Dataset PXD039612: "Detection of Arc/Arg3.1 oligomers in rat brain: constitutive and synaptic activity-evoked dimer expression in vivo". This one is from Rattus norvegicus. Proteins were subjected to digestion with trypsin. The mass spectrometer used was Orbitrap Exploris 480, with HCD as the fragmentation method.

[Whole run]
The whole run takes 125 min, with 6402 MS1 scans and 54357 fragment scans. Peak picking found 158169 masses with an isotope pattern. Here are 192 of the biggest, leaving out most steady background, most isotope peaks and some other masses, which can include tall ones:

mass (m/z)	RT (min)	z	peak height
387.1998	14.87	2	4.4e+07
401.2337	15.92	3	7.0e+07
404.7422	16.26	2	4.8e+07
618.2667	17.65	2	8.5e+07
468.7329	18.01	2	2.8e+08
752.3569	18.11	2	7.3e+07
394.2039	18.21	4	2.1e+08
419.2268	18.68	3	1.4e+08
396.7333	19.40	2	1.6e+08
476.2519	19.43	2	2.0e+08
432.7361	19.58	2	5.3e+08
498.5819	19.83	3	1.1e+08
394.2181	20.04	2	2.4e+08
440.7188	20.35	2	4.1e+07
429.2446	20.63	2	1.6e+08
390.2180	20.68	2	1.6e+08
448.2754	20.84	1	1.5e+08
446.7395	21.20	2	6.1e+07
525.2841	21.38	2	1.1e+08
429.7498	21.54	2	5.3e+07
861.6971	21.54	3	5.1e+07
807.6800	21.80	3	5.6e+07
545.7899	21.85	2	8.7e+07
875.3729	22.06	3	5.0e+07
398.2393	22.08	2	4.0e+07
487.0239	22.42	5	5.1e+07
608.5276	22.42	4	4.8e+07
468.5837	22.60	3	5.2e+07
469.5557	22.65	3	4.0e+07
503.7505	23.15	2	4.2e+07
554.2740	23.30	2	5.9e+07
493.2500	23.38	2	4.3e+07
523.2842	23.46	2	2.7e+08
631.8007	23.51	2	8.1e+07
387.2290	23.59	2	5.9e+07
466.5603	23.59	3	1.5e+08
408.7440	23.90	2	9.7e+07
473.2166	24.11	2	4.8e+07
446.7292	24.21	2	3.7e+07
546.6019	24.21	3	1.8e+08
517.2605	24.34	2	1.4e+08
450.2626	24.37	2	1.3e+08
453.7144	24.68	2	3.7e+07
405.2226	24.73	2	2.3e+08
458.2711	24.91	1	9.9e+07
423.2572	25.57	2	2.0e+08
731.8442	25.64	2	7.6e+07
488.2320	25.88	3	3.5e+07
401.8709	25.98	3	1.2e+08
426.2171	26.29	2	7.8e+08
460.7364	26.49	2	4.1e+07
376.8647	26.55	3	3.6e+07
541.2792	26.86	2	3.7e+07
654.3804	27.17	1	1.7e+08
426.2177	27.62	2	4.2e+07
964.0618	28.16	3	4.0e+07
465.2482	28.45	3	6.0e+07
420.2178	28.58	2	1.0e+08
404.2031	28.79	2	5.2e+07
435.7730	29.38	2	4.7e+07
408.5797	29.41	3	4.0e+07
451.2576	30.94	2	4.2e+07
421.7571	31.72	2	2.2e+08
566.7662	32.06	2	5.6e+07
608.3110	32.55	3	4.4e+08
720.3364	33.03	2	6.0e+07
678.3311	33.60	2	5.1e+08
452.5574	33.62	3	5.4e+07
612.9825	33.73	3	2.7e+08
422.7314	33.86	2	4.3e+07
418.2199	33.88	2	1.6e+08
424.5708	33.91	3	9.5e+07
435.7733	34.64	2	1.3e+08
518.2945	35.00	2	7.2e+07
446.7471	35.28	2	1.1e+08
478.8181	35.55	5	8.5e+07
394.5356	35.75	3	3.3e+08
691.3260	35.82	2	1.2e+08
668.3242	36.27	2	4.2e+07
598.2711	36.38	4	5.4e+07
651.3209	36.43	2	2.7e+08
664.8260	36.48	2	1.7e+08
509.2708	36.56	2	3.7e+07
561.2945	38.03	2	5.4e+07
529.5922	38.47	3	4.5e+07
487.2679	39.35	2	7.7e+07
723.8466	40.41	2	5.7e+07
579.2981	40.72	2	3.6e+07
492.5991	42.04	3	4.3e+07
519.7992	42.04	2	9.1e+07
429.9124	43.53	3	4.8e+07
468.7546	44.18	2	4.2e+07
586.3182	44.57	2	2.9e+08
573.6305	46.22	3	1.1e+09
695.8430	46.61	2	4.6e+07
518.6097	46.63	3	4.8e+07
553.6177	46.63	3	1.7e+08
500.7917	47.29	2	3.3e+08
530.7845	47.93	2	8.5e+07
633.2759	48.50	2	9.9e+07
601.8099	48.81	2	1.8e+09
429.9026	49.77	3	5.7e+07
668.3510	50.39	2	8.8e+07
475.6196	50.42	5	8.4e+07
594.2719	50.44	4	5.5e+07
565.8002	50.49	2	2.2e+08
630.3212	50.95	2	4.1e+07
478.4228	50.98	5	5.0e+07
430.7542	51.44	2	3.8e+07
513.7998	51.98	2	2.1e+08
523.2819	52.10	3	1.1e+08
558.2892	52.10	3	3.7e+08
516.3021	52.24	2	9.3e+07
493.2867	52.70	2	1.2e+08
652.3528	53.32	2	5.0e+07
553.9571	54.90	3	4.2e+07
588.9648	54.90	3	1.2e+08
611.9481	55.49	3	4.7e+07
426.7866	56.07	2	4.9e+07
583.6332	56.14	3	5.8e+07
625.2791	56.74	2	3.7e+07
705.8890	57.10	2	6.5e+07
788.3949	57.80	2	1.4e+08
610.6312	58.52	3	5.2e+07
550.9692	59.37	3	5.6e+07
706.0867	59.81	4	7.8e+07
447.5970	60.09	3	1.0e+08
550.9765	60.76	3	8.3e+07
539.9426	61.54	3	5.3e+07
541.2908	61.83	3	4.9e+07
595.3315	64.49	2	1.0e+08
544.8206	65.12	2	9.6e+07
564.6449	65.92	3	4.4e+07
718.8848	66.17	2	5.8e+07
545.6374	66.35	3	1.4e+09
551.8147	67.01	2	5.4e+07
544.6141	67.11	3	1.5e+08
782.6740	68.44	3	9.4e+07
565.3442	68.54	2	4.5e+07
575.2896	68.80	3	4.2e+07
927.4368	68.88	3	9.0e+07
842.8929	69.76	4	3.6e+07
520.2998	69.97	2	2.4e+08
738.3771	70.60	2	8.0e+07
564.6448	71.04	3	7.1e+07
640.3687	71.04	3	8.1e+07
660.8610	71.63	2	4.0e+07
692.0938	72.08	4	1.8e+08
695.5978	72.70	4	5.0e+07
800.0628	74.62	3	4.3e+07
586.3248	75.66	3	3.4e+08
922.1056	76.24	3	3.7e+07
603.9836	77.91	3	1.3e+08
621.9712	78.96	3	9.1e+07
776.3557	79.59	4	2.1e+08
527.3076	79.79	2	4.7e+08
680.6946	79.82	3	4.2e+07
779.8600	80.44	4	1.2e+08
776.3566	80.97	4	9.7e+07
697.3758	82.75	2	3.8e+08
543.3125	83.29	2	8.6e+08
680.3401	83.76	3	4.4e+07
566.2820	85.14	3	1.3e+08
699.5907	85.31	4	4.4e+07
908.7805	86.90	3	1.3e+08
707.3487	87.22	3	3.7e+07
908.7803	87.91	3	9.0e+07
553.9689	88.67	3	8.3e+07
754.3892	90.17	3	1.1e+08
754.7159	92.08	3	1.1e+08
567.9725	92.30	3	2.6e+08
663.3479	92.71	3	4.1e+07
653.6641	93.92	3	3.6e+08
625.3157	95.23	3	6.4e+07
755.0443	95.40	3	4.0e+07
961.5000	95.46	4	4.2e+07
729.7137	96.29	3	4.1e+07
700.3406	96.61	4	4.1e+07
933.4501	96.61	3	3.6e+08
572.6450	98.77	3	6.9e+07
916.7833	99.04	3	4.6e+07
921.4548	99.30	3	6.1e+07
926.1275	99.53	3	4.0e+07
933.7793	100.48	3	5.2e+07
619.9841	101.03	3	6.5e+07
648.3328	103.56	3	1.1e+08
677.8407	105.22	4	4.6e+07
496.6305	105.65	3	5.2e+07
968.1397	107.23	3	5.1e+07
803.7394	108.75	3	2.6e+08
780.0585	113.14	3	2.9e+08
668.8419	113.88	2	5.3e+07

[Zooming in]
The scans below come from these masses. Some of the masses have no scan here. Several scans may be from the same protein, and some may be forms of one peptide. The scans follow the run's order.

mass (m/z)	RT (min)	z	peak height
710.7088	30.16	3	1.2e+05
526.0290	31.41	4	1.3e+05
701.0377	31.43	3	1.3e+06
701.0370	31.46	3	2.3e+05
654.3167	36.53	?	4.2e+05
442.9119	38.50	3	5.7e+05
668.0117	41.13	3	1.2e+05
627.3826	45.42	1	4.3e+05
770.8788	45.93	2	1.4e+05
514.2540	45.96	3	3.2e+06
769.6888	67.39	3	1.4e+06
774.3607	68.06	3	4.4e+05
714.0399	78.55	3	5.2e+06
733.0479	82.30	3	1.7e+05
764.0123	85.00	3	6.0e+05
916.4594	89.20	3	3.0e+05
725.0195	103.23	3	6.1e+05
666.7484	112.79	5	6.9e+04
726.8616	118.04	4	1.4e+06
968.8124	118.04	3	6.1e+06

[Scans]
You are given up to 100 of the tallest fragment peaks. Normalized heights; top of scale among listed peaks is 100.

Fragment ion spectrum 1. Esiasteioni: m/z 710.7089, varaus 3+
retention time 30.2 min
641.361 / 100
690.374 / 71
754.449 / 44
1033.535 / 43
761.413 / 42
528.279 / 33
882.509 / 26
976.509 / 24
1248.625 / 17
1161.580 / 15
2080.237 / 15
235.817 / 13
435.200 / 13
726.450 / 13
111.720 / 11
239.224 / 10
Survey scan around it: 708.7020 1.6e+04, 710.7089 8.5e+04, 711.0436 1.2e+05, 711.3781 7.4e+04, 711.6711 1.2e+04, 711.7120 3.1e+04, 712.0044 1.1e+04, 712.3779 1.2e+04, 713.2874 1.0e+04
Peptide: [Carbamidomethyl]-KAAAELLQSQGSQAGGSQTLK
Match probability: 30%
Alternative assignments: K[Carbamidomethyl]AAAELLQSQGSQAGGSQTLK [5%]
These differ only in where the modification sits.
Source protein: a variant or close relative of Septin-11 (Septin11, B3GNI6), if the peptide is right
Assignments (top candidate):
ion	m/z
b6	641.361
y7	690.374
b7	754.449
y11	1033.535
y8	761.413
b5	528.279
b8	882.509
y10	976.509
y13	1248.625
y12	1161.580
a7	726.450

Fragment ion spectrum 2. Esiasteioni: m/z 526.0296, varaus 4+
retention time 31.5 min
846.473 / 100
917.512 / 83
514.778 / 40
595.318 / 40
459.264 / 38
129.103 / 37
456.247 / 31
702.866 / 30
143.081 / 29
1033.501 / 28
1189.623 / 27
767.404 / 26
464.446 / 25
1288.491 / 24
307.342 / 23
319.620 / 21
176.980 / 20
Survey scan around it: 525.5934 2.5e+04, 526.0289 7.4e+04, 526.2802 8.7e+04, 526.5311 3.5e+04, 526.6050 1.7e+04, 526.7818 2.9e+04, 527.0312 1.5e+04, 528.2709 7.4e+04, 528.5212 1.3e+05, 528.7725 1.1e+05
Peptide: AAAELLQSQGSQAGGSQTLKR
Match probability: 90%
Source protein: a variant or close relative of Septin-11 (Septin11, B3GNI6)
Assignments:
ion	m/z
y8	846.473
y9	917.512
y10-NH3 2+	514.778
y12 2+	595.318
y9 2+	459.264
b5	456.247
y14 2+	702.866
b2	143.081
y12	1189.623
b8-NH3	767.404

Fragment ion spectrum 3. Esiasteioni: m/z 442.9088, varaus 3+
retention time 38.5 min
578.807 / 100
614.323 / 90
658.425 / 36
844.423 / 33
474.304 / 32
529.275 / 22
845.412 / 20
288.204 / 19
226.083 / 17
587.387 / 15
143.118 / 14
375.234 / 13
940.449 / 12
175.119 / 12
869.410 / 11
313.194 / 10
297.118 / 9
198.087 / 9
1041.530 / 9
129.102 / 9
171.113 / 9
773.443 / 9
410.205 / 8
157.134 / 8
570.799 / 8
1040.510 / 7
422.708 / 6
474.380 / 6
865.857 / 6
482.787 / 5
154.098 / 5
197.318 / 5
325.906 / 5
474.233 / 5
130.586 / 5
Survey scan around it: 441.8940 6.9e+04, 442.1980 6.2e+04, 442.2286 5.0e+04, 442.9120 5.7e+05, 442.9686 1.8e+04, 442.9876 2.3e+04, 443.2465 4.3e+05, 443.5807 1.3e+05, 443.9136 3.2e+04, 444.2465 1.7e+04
Peptide: VAVGRPSNEELR
Match probability: 99%
Source protein: Septin-11 (Septin11, B3GNI6)
Assignments:
ion	m/z
y10 2+	578.807
y11 2+	614.323
y7	844.423
y9 2+	529.275
y2	288.204
a2	143.118
y1	175.119
b2	171.113
y9-NH3	1040.510
y7 2+	422.708

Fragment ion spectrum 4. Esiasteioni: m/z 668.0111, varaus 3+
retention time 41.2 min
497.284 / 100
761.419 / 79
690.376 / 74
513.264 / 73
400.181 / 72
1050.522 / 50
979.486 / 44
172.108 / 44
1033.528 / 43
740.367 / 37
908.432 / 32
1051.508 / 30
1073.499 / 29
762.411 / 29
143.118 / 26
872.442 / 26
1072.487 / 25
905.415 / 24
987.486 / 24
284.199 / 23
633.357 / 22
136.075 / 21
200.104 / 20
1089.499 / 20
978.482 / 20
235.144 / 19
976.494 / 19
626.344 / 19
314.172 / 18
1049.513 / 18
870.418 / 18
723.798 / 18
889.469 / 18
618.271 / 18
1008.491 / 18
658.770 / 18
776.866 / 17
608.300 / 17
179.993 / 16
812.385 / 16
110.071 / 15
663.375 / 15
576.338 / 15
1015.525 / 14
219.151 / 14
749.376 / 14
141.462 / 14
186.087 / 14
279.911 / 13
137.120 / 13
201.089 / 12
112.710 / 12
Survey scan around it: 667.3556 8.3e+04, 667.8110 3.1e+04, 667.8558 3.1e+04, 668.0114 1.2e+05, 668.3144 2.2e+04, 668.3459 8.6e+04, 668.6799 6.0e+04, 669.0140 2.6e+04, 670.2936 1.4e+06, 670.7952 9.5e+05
Peptide: [Carbamidomethyl]-AAAELLQSQGSQAGGSQTLK
Match probability: 70%
Source protein: a variant or close relative of Septin-11 (Septin11, B3GNI6), if the peptide is right
Assignments:
ion	m/z
y8	761.419
y7	690.376
b5	513.264
b4	400.181
a2	172.108
y11	1033.528
y9-NH3	872.442
y6	633.357
b2	200.104
y10	976.494
b6	626.344
internal-AEL	314.172
y9	889.469
b10-H2O	1008.491
y5	576.338
y11-H2O	1015.525
internal-AGG	186.087

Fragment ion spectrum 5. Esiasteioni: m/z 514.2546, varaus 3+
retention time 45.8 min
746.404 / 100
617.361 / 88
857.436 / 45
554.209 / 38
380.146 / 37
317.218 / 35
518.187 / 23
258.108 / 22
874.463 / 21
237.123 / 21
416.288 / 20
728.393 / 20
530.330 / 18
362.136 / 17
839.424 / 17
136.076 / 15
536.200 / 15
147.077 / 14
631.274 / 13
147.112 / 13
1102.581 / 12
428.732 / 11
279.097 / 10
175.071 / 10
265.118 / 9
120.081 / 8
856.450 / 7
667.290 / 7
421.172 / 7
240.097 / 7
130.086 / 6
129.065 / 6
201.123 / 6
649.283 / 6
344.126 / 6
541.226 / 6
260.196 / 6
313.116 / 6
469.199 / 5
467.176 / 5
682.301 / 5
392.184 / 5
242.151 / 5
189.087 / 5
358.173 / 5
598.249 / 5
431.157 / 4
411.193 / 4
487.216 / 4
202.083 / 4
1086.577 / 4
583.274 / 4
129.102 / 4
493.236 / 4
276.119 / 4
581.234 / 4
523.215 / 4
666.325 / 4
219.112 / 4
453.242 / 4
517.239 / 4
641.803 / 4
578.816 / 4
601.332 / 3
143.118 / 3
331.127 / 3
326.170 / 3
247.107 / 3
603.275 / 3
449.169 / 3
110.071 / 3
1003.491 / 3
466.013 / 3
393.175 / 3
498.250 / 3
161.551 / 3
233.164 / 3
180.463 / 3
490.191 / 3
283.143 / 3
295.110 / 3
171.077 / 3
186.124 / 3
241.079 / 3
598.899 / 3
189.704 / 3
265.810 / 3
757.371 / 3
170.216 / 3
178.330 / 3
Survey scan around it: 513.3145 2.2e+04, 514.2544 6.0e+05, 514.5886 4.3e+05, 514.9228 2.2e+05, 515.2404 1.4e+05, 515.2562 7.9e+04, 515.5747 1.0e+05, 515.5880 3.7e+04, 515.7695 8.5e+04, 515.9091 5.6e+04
Peptide: SSTYDLQESNVGLK
Match probability: 99%
Source protein: a variant or close relative of Septin-11 (Septin11, B3GNI6)
Assignments:
ion	m/z
y7	746.404
y6	617.361
y8-NH3	857.436
b5	554.209
internal-TYD	380.146
y3	317.218
b3-H2O	258.108
y8	874.463
internal-TY-CO	237.123
y4	416.288
y7-H2O	728.393
y5	530.330
internal-TYD-H2O	362.136
imm Y	136.076
b5-H2O	536.200
a2	147.077
y1	147.112
y10	1102.581
y8-H2O 2+	428.732
internal-YD	279.097
b2	175.071
internal-TY	265.118
y8-H2O	856.450
b6	667.290
b4-H2O	421.172
y1-NH3	130.086
b6-H2O	649.283
y2	260.196
internal-ESN-H2O	313.116
internal-STYD	467.176
internal-YDL	392.184
internal-LQ	242.151
internal-ST	189.087
internal-SNVG	358.173
internal-SN	202.083
y1-H2O	129.102
b3	276.119
internal-ESN	331.127
internal-TY-H2O	247.107
internal-ST-H2O	171.077

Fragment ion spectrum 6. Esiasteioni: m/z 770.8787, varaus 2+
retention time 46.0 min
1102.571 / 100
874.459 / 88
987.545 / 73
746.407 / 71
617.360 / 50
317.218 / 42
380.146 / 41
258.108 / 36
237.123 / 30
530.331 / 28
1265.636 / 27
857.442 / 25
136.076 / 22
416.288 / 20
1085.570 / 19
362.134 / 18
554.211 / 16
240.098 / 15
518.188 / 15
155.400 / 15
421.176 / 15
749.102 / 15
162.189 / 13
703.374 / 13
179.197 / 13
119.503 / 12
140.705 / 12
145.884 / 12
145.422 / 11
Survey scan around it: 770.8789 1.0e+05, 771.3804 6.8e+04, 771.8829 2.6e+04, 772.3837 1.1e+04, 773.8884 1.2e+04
Same neutral mass as scan 5, in a different charge state and at about the same time. Shared peaks include scan 5's b5, y3, y4, y5, y6, y7, y8 and y10.
Peptide: SSTYDLQESNVGLK
Match probability: 99%
Source protein: a variant or close relative of Septin-11 (Septin11, B3GNI6)
Assignments:
ion	m/z
y10	1102.571
y8	874.459
y9	987.545
y7	746.407
y6	617.360
y3	317.218
internal-TYD	380.146
b3-H2O	258.108
y5	530.331
y11	1265.636
y8-NH3	857.442
imm Y	136.076
y4	416.288
internal-TYD-H2O	362.134
b5	554.211
b4-H2O	421.176

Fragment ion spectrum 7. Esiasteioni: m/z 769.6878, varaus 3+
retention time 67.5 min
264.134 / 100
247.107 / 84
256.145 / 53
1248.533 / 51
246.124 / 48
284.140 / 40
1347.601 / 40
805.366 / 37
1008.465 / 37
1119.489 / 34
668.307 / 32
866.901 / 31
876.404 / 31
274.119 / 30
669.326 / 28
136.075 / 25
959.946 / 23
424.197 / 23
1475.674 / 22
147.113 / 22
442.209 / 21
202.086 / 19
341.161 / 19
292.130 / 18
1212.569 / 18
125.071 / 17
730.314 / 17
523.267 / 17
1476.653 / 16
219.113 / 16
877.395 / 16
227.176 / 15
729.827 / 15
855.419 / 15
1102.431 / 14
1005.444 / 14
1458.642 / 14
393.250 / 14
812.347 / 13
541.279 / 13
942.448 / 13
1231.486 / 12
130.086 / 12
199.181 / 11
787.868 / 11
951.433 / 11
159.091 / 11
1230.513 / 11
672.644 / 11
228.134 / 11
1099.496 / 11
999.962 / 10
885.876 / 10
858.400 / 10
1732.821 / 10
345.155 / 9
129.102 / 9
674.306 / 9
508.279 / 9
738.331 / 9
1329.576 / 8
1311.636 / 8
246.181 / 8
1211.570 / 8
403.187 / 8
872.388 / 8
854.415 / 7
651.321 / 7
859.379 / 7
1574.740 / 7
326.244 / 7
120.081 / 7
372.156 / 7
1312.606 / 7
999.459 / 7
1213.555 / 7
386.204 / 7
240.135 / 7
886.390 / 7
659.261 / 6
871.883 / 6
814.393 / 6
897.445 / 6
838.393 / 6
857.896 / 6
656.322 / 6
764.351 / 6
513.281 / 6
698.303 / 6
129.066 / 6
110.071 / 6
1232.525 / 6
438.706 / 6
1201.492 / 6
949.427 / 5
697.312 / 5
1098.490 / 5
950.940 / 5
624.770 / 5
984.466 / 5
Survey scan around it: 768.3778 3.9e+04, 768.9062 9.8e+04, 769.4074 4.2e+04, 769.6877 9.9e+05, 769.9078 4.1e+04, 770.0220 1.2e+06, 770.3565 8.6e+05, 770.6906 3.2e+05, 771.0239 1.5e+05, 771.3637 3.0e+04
Peptide: QYPWGTVQVENEAHC[Carbamidomethyl]DFVK
Match probability: 99%
Source protein: a variant or close relative of Septin-11 (Septin11, B3GNI6)
Assignments:
ion	m/z
a2	264.134
internal-PW-CO	256.145
y10	1248.533
internal-PW	284.140
y11	1347.601
y6	805.366
y17 2+	1008.465
y9	1119.489
y5	668.307
y15 2+	866.901
y7	876.404
b2-H2O	274.119
imm Y	136.075
y16 2+	959.946
y1	147.113
internal-PWGT	442.209
internal-PWG	341.161
b2	292.130
y12-NH3 2+	729.827
y8	1005.444
y12-NH3	1458.642
y3	393.250
internal-PWGTV	541.279
b8-H2O	942.448
y1-NH3	130.086
y13 2+	787.868
y16-NH3 2+	951.433
imm W	159.091
y10-H2O	1230.513
y17 3+	672.644
internal-VQ	228.134
y17-NH3 2+	999.962
y7-H2O	858.400
internal-WGT	345.155
y1-H2O	129.102
y11 2+	674.306
y4	508.279
y12 2+	738.331
y2	246.181
y6 2+	403.187
y7-NH3	859.379
y13	1574.740
imm F	120.081
b3-NH3	372.156
y17-H2O 2+	999.459
internal-GTVQ	386.204
b7-H2O	814.393
y14 2+	838.393
y15-H2O 2+	857.896
imm H	110.071
y7 2+	438.706
y16-H2O 2+	950.940
y10 2+	624.770

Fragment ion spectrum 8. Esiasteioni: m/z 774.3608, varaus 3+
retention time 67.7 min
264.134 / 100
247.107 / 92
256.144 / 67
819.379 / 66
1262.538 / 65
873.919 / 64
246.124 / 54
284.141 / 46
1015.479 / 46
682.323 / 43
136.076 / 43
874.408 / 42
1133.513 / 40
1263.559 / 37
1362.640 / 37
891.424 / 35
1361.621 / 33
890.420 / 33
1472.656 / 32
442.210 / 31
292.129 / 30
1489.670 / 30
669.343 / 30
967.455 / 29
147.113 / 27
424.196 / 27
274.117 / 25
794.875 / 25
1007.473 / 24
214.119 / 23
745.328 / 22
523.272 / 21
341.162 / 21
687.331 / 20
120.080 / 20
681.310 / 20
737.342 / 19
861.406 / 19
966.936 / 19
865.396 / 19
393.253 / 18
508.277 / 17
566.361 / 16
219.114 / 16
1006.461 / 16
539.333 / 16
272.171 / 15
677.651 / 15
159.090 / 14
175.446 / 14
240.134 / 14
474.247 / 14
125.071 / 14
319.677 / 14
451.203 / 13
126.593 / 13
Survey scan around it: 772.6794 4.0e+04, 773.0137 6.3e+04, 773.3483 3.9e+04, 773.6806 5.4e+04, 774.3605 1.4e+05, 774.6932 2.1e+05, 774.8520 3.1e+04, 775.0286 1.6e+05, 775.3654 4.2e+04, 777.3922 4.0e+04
Against scan 7, this peptide measures about 14.02 Da heavier. The peaks in common include that scan's b2, y1, y3 and y4. Moved by the same mass: scan 7's y5 to 682.323, y6 to 819.379, y7 to 890.420, y9 to 1133.513, y10 to 1262.538.
Peptide: QYPWGTVQVENEAHC[Propionamide]DFVK
Match probability: 90%
Source protein: a variant or close relative of Septin-11 (Septin11, B3GNI6)
Assignments:
ion	m/z
a2	264.134
internal-PW-CO	256.144
y6	819.379
y10	1262.538
y15 2+	873.919
y4-NH3 2+	246.124
internal-PW	284.141
y17 2+	1015.479
y5	682.323
imm Y	136.076
y9	1133.513
y7 iso1	891.424
y11	1361.621
y7	890.420
y12-NH3	1472.656
internal-PWGT	442.210
b2	292.129
y12	1489.670
y1	147.113
b2-H2O	274.117
y13 2+	794.875
y12 2+	745.328
internal-PWG	341.162
imm F	120.080
y11 2+	681.310
y16 2+	966.936
y15-NH3 2+	865.396
y3	393.253
y4	508.277
y17-H2O 2+	1006.461
imm W	159.090

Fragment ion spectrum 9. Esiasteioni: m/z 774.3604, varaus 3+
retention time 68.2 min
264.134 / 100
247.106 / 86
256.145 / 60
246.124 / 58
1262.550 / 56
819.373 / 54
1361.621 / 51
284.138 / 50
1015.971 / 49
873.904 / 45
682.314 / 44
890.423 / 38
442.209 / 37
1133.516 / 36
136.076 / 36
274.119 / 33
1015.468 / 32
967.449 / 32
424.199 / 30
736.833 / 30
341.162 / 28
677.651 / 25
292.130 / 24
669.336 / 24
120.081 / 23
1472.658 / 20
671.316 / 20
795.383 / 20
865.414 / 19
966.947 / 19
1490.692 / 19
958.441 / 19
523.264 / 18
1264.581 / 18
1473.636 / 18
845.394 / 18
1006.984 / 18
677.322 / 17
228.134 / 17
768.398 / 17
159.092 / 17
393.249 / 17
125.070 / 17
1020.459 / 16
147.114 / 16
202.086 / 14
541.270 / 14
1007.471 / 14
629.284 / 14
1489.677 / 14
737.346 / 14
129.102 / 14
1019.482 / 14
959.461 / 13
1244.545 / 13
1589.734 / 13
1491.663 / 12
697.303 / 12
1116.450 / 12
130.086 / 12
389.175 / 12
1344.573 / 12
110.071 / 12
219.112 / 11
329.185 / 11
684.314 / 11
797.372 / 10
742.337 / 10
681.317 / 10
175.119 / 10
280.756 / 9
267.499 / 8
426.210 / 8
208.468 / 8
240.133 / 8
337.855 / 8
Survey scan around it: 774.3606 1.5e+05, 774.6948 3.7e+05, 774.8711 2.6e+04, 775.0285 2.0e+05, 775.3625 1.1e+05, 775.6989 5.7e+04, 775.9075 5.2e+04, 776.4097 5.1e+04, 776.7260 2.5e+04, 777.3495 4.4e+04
Peptide: no peptide assigned

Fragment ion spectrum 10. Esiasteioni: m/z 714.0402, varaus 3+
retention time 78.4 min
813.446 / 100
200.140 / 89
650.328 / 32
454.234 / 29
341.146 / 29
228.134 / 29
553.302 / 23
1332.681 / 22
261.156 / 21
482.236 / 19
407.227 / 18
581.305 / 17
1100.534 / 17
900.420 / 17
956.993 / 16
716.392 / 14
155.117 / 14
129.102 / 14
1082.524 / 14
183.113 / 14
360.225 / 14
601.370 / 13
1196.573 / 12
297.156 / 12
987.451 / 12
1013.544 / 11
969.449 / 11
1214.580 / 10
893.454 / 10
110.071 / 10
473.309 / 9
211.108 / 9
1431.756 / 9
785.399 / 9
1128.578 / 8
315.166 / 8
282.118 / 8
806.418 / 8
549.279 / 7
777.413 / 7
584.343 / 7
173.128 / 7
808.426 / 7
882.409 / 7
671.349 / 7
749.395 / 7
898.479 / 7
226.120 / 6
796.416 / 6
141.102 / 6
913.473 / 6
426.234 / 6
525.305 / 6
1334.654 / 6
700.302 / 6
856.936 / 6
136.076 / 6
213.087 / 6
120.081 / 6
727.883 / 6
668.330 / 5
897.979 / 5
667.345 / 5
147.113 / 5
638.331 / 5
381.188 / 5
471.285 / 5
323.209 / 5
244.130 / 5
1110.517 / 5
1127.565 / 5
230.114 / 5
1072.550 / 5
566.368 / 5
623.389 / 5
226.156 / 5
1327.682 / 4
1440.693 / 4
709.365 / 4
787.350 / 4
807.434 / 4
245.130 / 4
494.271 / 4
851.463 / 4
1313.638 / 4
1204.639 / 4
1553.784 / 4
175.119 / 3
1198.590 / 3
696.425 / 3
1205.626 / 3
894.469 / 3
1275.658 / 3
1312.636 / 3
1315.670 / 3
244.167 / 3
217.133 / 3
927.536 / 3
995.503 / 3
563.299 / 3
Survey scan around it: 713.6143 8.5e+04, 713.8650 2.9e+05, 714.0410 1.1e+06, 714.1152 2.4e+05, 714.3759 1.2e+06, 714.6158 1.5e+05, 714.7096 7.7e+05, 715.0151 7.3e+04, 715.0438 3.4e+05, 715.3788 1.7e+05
Peptide: NLSLSGHVGFDSLPDQLVNK
Match probability: 99%
Source protein: Septin-11 (Septin11, B3GNI6)
Assignments:
ion	m/z
y7	813.446
a2	200.140
internal-PDQ	341.146
b2	228.134
internal-PDQLV	553.302
y12	1332.681
y2	261.156
y7 2+	407.227
y18 2+	956.993
y6	716.392
y1-H2O	129.102
y3	360.225
y5	601.370
b12-H2O	1196.573
b3-H2O	297.156
b12	1214.580
imm H	110.071
y4	473.309
b2-NH3	211.108
y13	1431.756
y10	1128.578
b3	315.166
internal-SGH	282.118
y5-NH3	584.343
b8	808.426
y7-NH3	796.416
y17 2+	913.473
y16 2+	856.936
internal-PD	213.087
imm F	120.081
internal-PDQLVN	667.345
y1	147.113
y11 2+	638.331
internal-SGHV	381.188
y2-NH3	244.130
b11-NH3	1110.517
b7	709.365
y11	1275.658
y12-NH3	1315.670
b10-NH3	995.503

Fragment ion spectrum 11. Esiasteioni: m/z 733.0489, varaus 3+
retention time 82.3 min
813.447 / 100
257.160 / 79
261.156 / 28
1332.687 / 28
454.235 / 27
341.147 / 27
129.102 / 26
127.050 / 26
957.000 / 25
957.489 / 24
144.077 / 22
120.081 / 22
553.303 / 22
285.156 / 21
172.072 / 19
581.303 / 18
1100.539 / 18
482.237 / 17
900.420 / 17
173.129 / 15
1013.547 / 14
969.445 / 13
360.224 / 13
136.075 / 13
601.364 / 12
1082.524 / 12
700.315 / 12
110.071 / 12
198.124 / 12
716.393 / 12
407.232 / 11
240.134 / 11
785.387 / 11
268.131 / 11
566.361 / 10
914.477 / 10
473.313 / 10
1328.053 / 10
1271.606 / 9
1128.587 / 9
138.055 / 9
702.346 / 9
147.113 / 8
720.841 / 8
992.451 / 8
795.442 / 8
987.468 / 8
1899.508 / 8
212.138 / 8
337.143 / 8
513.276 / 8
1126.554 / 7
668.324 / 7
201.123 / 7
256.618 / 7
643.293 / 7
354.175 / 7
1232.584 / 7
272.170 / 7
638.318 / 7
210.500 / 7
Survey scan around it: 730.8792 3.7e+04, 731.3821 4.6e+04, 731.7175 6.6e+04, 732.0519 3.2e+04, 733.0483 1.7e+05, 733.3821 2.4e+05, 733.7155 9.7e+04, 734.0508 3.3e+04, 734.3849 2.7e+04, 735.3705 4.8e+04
Relative to scan 10, this peptide measures about 57.03 Da heavier. The peaks in common include scan 10's y4, y5, y6, y7, y7 2+, y10, y12 and y18 2+. Moved by the same mass: that scan's b2 to 285.156, b12 to 1271.606.
Peptide: [Carbamidomethyl]-NLSLSGHVGFDSLPDQLVNK
Match probability: 85%
Source protein: Septin-11 (Septin11, B3GNI6)
Assignments:
ion	m/z
y7	813.447
a2	257.160
y2	261.156
y12	1332.687
internal-PDQ	341.147
y1-H2O	129.102
y18 2+	957.000
a1	144.077
imm F	120.081
b2	285.156
b1	172.072
internal-LS-CO	173.129
y9	1013.547
y3	360.224
y5	601.364
imm H	110.071
y6	716.393
y7 2+	407.232
b2-NH3	268.131
y4	473.313
b12	1271.606
y10	1128.587
y1	147.113
y7-H2O	795.442
internal-LS	201.123
b3-H2O	354.175

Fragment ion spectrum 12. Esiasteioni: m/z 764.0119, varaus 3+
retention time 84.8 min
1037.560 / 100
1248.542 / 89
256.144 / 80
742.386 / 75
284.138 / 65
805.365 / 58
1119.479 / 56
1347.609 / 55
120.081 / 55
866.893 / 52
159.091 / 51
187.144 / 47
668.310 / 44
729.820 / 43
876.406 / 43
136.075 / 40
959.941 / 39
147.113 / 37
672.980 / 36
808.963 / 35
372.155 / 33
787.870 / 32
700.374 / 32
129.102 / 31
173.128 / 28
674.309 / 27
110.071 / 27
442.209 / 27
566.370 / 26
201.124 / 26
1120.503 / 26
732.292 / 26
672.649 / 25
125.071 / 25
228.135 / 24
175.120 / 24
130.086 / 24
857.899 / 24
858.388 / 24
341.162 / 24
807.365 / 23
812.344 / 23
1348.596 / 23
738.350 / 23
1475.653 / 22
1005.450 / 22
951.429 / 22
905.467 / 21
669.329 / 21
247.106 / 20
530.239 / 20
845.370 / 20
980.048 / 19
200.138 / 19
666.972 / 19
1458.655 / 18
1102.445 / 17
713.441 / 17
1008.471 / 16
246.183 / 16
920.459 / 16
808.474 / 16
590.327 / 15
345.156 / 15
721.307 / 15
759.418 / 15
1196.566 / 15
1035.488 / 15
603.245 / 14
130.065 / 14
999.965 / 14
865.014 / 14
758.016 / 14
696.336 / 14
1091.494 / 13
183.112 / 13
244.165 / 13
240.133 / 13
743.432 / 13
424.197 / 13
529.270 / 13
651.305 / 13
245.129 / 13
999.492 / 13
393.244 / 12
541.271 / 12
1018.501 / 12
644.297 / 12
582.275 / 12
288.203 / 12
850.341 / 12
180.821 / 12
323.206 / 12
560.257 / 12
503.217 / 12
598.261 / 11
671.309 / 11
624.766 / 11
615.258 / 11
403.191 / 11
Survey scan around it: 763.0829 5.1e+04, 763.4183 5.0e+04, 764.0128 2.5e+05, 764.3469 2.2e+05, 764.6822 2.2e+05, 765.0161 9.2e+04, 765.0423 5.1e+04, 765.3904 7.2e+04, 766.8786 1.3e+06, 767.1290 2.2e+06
Relative to scan 7, this peptide measures about 17.03 Da lighter. Recurring here: scan 7's y10 2+, y11, y11 2+, y13 2+, y15 2+, y16 2+, y17 2+ and y17 3+.
Peptide: [Gln->pyro-Glu]-QYPWGTVQVENEAHC[Carbamidomethyl]DFVK
Match probability: 99%
Source protein: a variant or close relative of Septin-11 (Septin11, B3GNI6)
Assignments:
ion	m/z
y10	1248.542
internal-PW-CO	256.144
internal-PW	284.138
y6	805.365
y9	1119.479
y11	1347.609
imm F	120.081
y15 2+	866.893
imm W	159.091
y5	668.310
y12-NH3 2+	729.820
y7	876.406
imm Y	136.075
y16 2+	959.941
y1	147.113
y17 3+ iso1	672.980
b3	372.155
y13 2+	787.870
y1-H2O	129.102
internal-TV-CO	173.128
y11 2+	674.309
imm H	110.071
internal-PWGT	442.209
internal-TV	201.124
y17 3+	672.649
internal-VQ	228.135
y1-NH3	130.086
y15-H2O 2+	857.899
y7-H2O	858.388
internal-PWG	341.162
y12	1475.653
y8	1005.450
y16-NH3 2+	951.429
a2	247.106
internal-VQ-CO	200.138
y12-NH3	1458.655
y9-NH3	1102.445
y17 2+	1008.471
y2	246.183
internal-WGT	345.156
y17-NH3 2+	999.965
p-H2O 3+	758.016
internal-TV-H2O	183.112
y3	393.244
y9 2+	560.257
y8 2+	503.217
y10 2+	624.766
b5	615.258
y6 2+	403.191

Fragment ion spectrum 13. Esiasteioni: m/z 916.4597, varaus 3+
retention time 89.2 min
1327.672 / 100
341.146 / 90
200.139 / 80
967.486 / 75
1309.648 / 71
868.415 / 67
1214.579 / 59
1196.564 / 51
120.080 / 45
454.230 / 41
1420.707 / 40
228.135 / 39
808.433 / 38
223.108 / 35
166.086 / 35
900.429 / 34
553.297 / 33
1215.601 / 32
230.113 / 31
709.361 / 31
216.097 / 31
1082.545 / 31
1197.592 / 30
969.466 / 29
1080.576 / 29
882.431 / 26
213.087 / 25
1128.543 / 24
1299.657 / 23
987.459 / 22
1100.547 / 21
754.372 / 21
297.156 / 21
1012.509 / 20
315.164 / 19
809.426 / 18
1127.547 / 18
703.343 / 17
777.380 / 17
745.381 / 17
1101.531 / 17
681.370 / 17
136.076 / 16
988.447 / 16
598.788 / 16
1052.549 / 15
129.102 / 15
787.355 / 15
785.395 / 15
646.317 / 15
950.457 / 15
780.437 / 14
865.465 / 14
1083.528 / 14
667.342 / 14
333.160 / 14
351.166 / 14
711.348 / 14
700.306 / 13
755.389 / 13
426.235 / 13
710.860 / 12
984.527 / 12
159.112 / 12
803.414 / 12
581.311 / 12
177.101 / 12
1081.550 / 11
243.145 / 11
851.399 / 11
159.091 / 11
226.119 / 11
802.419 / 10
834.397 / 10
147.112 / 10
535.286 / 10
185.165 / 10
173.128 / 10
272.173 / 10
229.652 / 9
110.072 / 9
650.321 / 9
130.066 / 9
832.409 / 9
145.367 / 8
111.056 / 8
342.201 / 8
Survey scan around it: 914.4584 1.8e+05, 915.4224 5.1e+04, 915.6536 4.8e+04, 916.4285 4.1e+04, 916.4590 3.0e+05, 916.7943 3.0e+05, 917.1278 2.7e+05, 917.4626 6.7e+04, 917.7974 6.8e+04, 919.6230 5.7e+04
Relative to scan 10, this peptide measures about 607.26 Da heavier. Shared peaks include scan 10's b2, b3, b7, b8 and b12. Shifted by that mass: scan 10's y1 to 754.372 (y7 here), y2 to 868.415 (y8 here), y3 to 967.486 (y9 here), y4 to 1080.576 (y10 here), y7 to 1420.707 (y13 here).
Peptide: NLSLSGHVGFDSLPDQLVNKSTSQGF
Match probability: 98%
Source protein: Septin-11 (Septin11, B3GNI6)
Assignments:
ion	m/z
b13	1327.672
internal-PDQ	341.146
a2	200.139
y9	967.486
b13-H2O	1309.648
y8	868.415
b12	1214.579
b12-H2O	1196.564
imm F	120.080
internal-LPDQ	454.230
y13	1420.707
b2	228.135
b8	808.433
y2	223.108
y1	166.086
internal-PDQLV	553.297
b7	709.361
internal-SQ	216.097
y10	1080.576
b17-NH3 2+	882.431
internal-PD	213.087
b11 iso1	1128.543
y7	754.372
b3-H2O	297.156
b10	1012.509
b3	315.164
b11	1127.547
a7	681.370
b12-H2O 2+	598.788
b20-H2O 2+	1052.549
y9-NH3	950.457
a8	780.437
internal-PDQLVN	667.342
y3	351.166
y13 2+	710.860
a10	984.527
internal-NK	243.145
y8-NH3	851.399
b16 2+	834.397
imm H	110.072

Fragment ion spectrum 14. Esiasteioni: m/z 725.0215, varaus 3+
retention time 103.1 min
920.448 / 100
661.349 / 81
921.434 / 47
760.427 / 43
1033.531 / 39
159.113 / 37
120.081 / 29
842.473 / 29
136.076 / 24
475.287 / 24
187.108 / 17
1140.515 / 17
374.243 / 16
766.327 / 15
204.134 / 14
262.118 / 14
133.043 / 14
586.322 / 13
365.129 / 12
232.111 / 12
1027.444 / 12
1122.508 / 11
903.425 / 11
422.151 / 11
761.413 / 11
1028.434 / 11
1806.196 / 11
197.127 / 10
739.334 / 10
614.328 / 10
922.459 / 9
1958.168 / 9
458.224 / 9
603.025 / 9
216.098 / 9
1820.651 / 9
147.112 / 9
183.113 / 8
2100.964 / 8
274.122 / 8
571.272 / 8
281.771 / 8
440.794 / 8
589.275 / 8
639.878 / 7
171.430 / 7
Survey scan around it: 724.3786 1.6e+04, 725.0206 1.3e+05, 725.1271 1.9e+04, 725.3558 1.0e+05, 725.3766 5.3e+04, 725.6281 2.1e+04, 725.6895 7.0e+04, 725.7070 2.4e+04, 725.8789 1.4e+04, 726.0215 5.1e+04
Peptide: SVSQGFC[Carbamidomethyl]FNILC[Carbamidomethyl]VGETGLGK
Match probability: 99%
Source protein: a variant or close relative of Septin-11 (Septin11, B3GNI6)
Assignments:
ion	m/z
y9	920.448
y7	661.349
y8	760.427
y10	1033.531
y3 2+	159.113
imm F	120.081
y5	475.287
b2	187.108
b10	1140.515
y4	374.243
b7	766.327
y2	204.134
internal-FN	262.118
imm C(cam)	133.043
y6-H2O	586.322
internal-GFC[Carbamidomethyl]	365.129
b9	1027.444
b10-H2O	1122.508
y9-NH3	903.425
internal-C[Carbamidomethyl]FN	422.151
internal-SQ	216.098
y1	147.112
internal-LC[Carbamidomethyl]	274.122

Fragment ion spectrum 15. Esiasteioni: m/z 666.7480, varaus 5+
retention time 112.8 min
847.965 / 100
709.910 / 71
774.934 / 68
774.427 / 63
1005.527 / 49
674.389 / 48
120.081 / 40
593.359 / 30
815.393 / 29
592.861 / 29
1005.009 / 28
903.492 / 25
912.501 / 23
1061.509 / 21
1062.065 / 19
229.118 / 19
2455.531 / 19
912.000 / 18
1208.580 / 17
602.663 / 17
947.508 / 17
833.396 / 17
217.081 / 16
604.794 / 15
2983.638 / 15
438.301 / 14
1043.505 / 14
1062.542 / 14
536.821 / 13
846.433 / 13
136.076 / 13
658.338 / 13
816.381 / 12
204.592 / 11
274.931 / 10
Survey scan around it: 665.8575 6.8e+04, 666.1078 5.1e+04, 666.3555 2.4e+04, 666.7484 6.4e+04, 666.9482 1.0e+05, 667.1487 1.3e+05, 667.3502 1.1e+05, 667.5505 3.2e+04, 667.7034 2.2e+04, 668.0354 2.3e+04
Peptide: EDSYKPIVEFIDAQFEAYLQEELKIRR
Match probability: 90%
Source protein: a variant or close relative of Septin-11 (Septin11, B3GNI6)
Assignments:
ion	m/z
y13 2+	847.965
y11 2+	709.910
y12 2+ iso1	774.934
y12 2+	774.427
y10 2+	674.389
imm F	120.081
y9 2+ iso1	593.359
b7-H2O	815.393
y9 2+	592.861
y16 2+	1005.009
y14-NH3 2+	903.492
y14 2+ iso1	912.501
b9	1061.509
internal-VE	229.118
y14 2+	912.000
b10	1208.580
y15 2+	947.508
b7	833.396
a2	217.081
b10 2+	604.794
b9-H2O	1043.505
imm Y	136.076
b7-NH3	816.381

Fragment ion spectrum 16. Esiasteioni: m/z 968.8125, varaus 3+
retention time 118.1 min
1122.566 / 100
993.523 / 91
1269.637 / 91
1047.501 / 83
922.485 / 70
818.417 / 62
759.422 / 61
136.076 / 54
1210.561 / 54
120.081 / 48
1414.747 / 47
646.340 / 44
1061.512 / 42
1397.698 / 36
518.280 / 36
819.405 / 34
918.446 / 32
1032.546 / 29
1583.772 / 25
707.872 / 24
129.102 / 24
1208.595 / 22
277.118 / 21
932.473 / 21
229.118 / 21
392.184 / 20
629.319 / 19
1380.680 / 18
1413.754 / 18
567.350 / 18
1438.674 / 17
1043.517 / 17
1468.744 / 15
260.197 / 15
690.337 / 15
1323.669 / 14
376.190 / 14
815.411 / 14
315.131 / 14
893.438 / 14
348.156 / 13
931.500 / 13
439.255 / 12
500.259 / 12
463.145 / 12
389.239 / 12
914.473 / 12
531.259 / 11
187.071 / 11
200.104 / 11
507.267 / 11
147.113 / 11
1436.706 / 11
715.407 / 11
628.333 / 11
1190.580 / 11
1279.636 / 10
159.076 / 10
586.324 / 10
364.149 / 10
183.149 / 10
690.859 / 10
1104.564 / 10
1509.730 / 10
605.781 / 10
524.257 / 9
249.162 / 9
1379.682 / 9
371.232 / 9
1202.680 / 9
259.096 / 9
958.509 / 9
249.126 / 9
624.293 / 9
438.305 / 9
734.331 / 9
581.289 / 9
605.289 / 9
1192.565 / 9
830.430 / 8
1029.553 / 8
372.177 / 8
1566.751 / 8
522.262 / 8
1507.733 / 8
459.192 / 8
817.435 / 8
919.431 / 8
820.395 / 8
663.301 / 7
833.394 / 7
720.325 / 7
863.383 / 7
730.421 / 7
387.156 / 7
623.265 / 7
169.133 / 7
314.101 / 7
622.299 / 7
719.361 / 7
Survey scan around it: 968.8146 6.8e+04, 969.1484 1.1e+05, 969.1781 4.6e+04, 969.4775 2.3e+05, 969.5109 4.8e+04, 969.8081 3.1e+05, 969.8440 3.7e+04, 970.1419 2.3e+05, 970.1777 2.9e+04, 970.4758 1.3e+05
Against scan 15, the neutral mass is about 425.29 Da lighter. Recurring here: scan 15's b7, b9 and b10.
Peptide: EDSYKPIVEFIDAQFEAYLQEELK
Match probability: 99%
Source protein: a variant or close relative of Septin-11 (Septin11, B3GNI6)
Assignments:
ion	m/z
y9	1122.566
y8	993.523
y10	1269.637
y7	922.485
y6	759.422
imm Y	136.076
imm F	120.081
y5	646.340
b9	1061.512
y11	1397.698
y4	518.280
y13	1583.772
y1-H2O	129.102
b10	1208.595
internal-EF	277.118
b8	932.473
internal-VE	229.118
y5-NH3	629.319
y11-NH3	1380.680
b9-H2O	1043.517
y12	1468.744
y2	260.197
y11-H2O 2+	690.337
internal-DAQ	315.131
internal-FEA	348.156
internal-PIVE	439.255
y3	389.239
b8-H2O	914.473
b9 2+	531.259
internal-DA	187.071
internal-AQ	200.104
y1	147.113
b12	1436.706
y5-H2O	628.333
b10-H2O	1190.580
internal-DA-CO	159.076
internal-PIVEF	586.324
internal-EAY	364.149
y9-H2O	1104.564
y3-H2O	371.232
internal-KPIV	438.305
internal-EEL	372.177
y13-NH3	1566.751
b9-H2O 2+	522.262
b13	1507.733
b7	833.394
b6	720.325
b5	623.265
b3-H2O	314.101

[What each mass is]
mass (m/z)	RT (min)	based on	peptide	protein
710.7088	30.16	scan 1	[Carbamidomethyl]-KAAAELLQSQGSQAGGSQTLK (only a guess)	a variant or close relative of Septin11, if the peptide is right
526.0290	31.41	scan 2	AAAELLQSQGSQAGGSQTLKR	a variant or close relative of Septin11
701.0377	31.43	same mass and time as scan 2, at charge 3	AAAELLQSQGSQAGGSQTLKR	a variant or close relative of Septin11
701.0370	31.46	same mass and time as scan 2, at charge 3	AAAELLQSQGSQAGGSQTLKR	a variant or close relative of Septin11
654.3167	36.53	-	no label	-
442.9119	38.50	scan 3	VAVGRPSNEELR	Septin11
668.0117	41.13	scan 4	[Carbamidomethyl]-AAAELLQSQGSQAGGSQTLK (uncertain)	a variant or close relative of Septin11, if the peptide is right
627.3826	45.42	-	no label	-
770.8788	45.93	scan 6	SSTYDLQESNVGLK	a variant or close relative of Septin11
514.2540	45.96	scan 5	SSTYDLQESNVGLK	a variant or close relative of Septin11
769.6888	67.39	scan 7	QYPWGTVQVENEAHC[Carbamidomethyl]DFVK	a variant or close relative of Septin11
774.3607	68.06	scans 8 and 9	QYPWGTVQVENEAHC[Propionamide]DFVK	a variant or close relative of Septin11
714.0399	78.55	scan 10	NLSLSGHVGFDSLPDQLVNK	Septin11
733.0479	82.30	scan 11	[Carbamidomethyl]-NLSLSGHVGFDSLPDQLVNK	Septin11
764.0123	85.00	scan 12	[Gln->pyro-Glu]-QYPWGTVQVENEAHC[Carbamidomethyl]DFVK	a variant or close relative of Septin11
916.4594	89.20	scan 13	NLSLSGHVGFDSLPDQLVNKSTSQGF	Septin11
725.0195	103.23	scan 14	SVSQGFC[Carbamidomethyl]FNILC[Carbamidomethyl]VGETGLGK	a variant or close relative of Septin11
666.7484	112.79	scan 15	EDSYKPIVEFIDAQFEAYLQEELKIRR	a variant or close relative of Septin11
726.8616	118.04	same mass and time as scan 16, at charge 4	EDSYKPIVEFIDAQFEAYLQEELK	a variant or close relative of Septin11
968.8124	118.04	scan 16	EDSYKPIVEFIDAQFEAYLQEELK	a variant or close relative of Septin11

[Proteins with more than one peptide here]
- Scans 2, 3, 5, 6, 7, 8, 10, 11, 12, 13, 14, 15 and 16: 9 peptides of Septin-11 (Septin11, B3GNI6) or of its close relatives. Scans 1 and 4 may belong here too.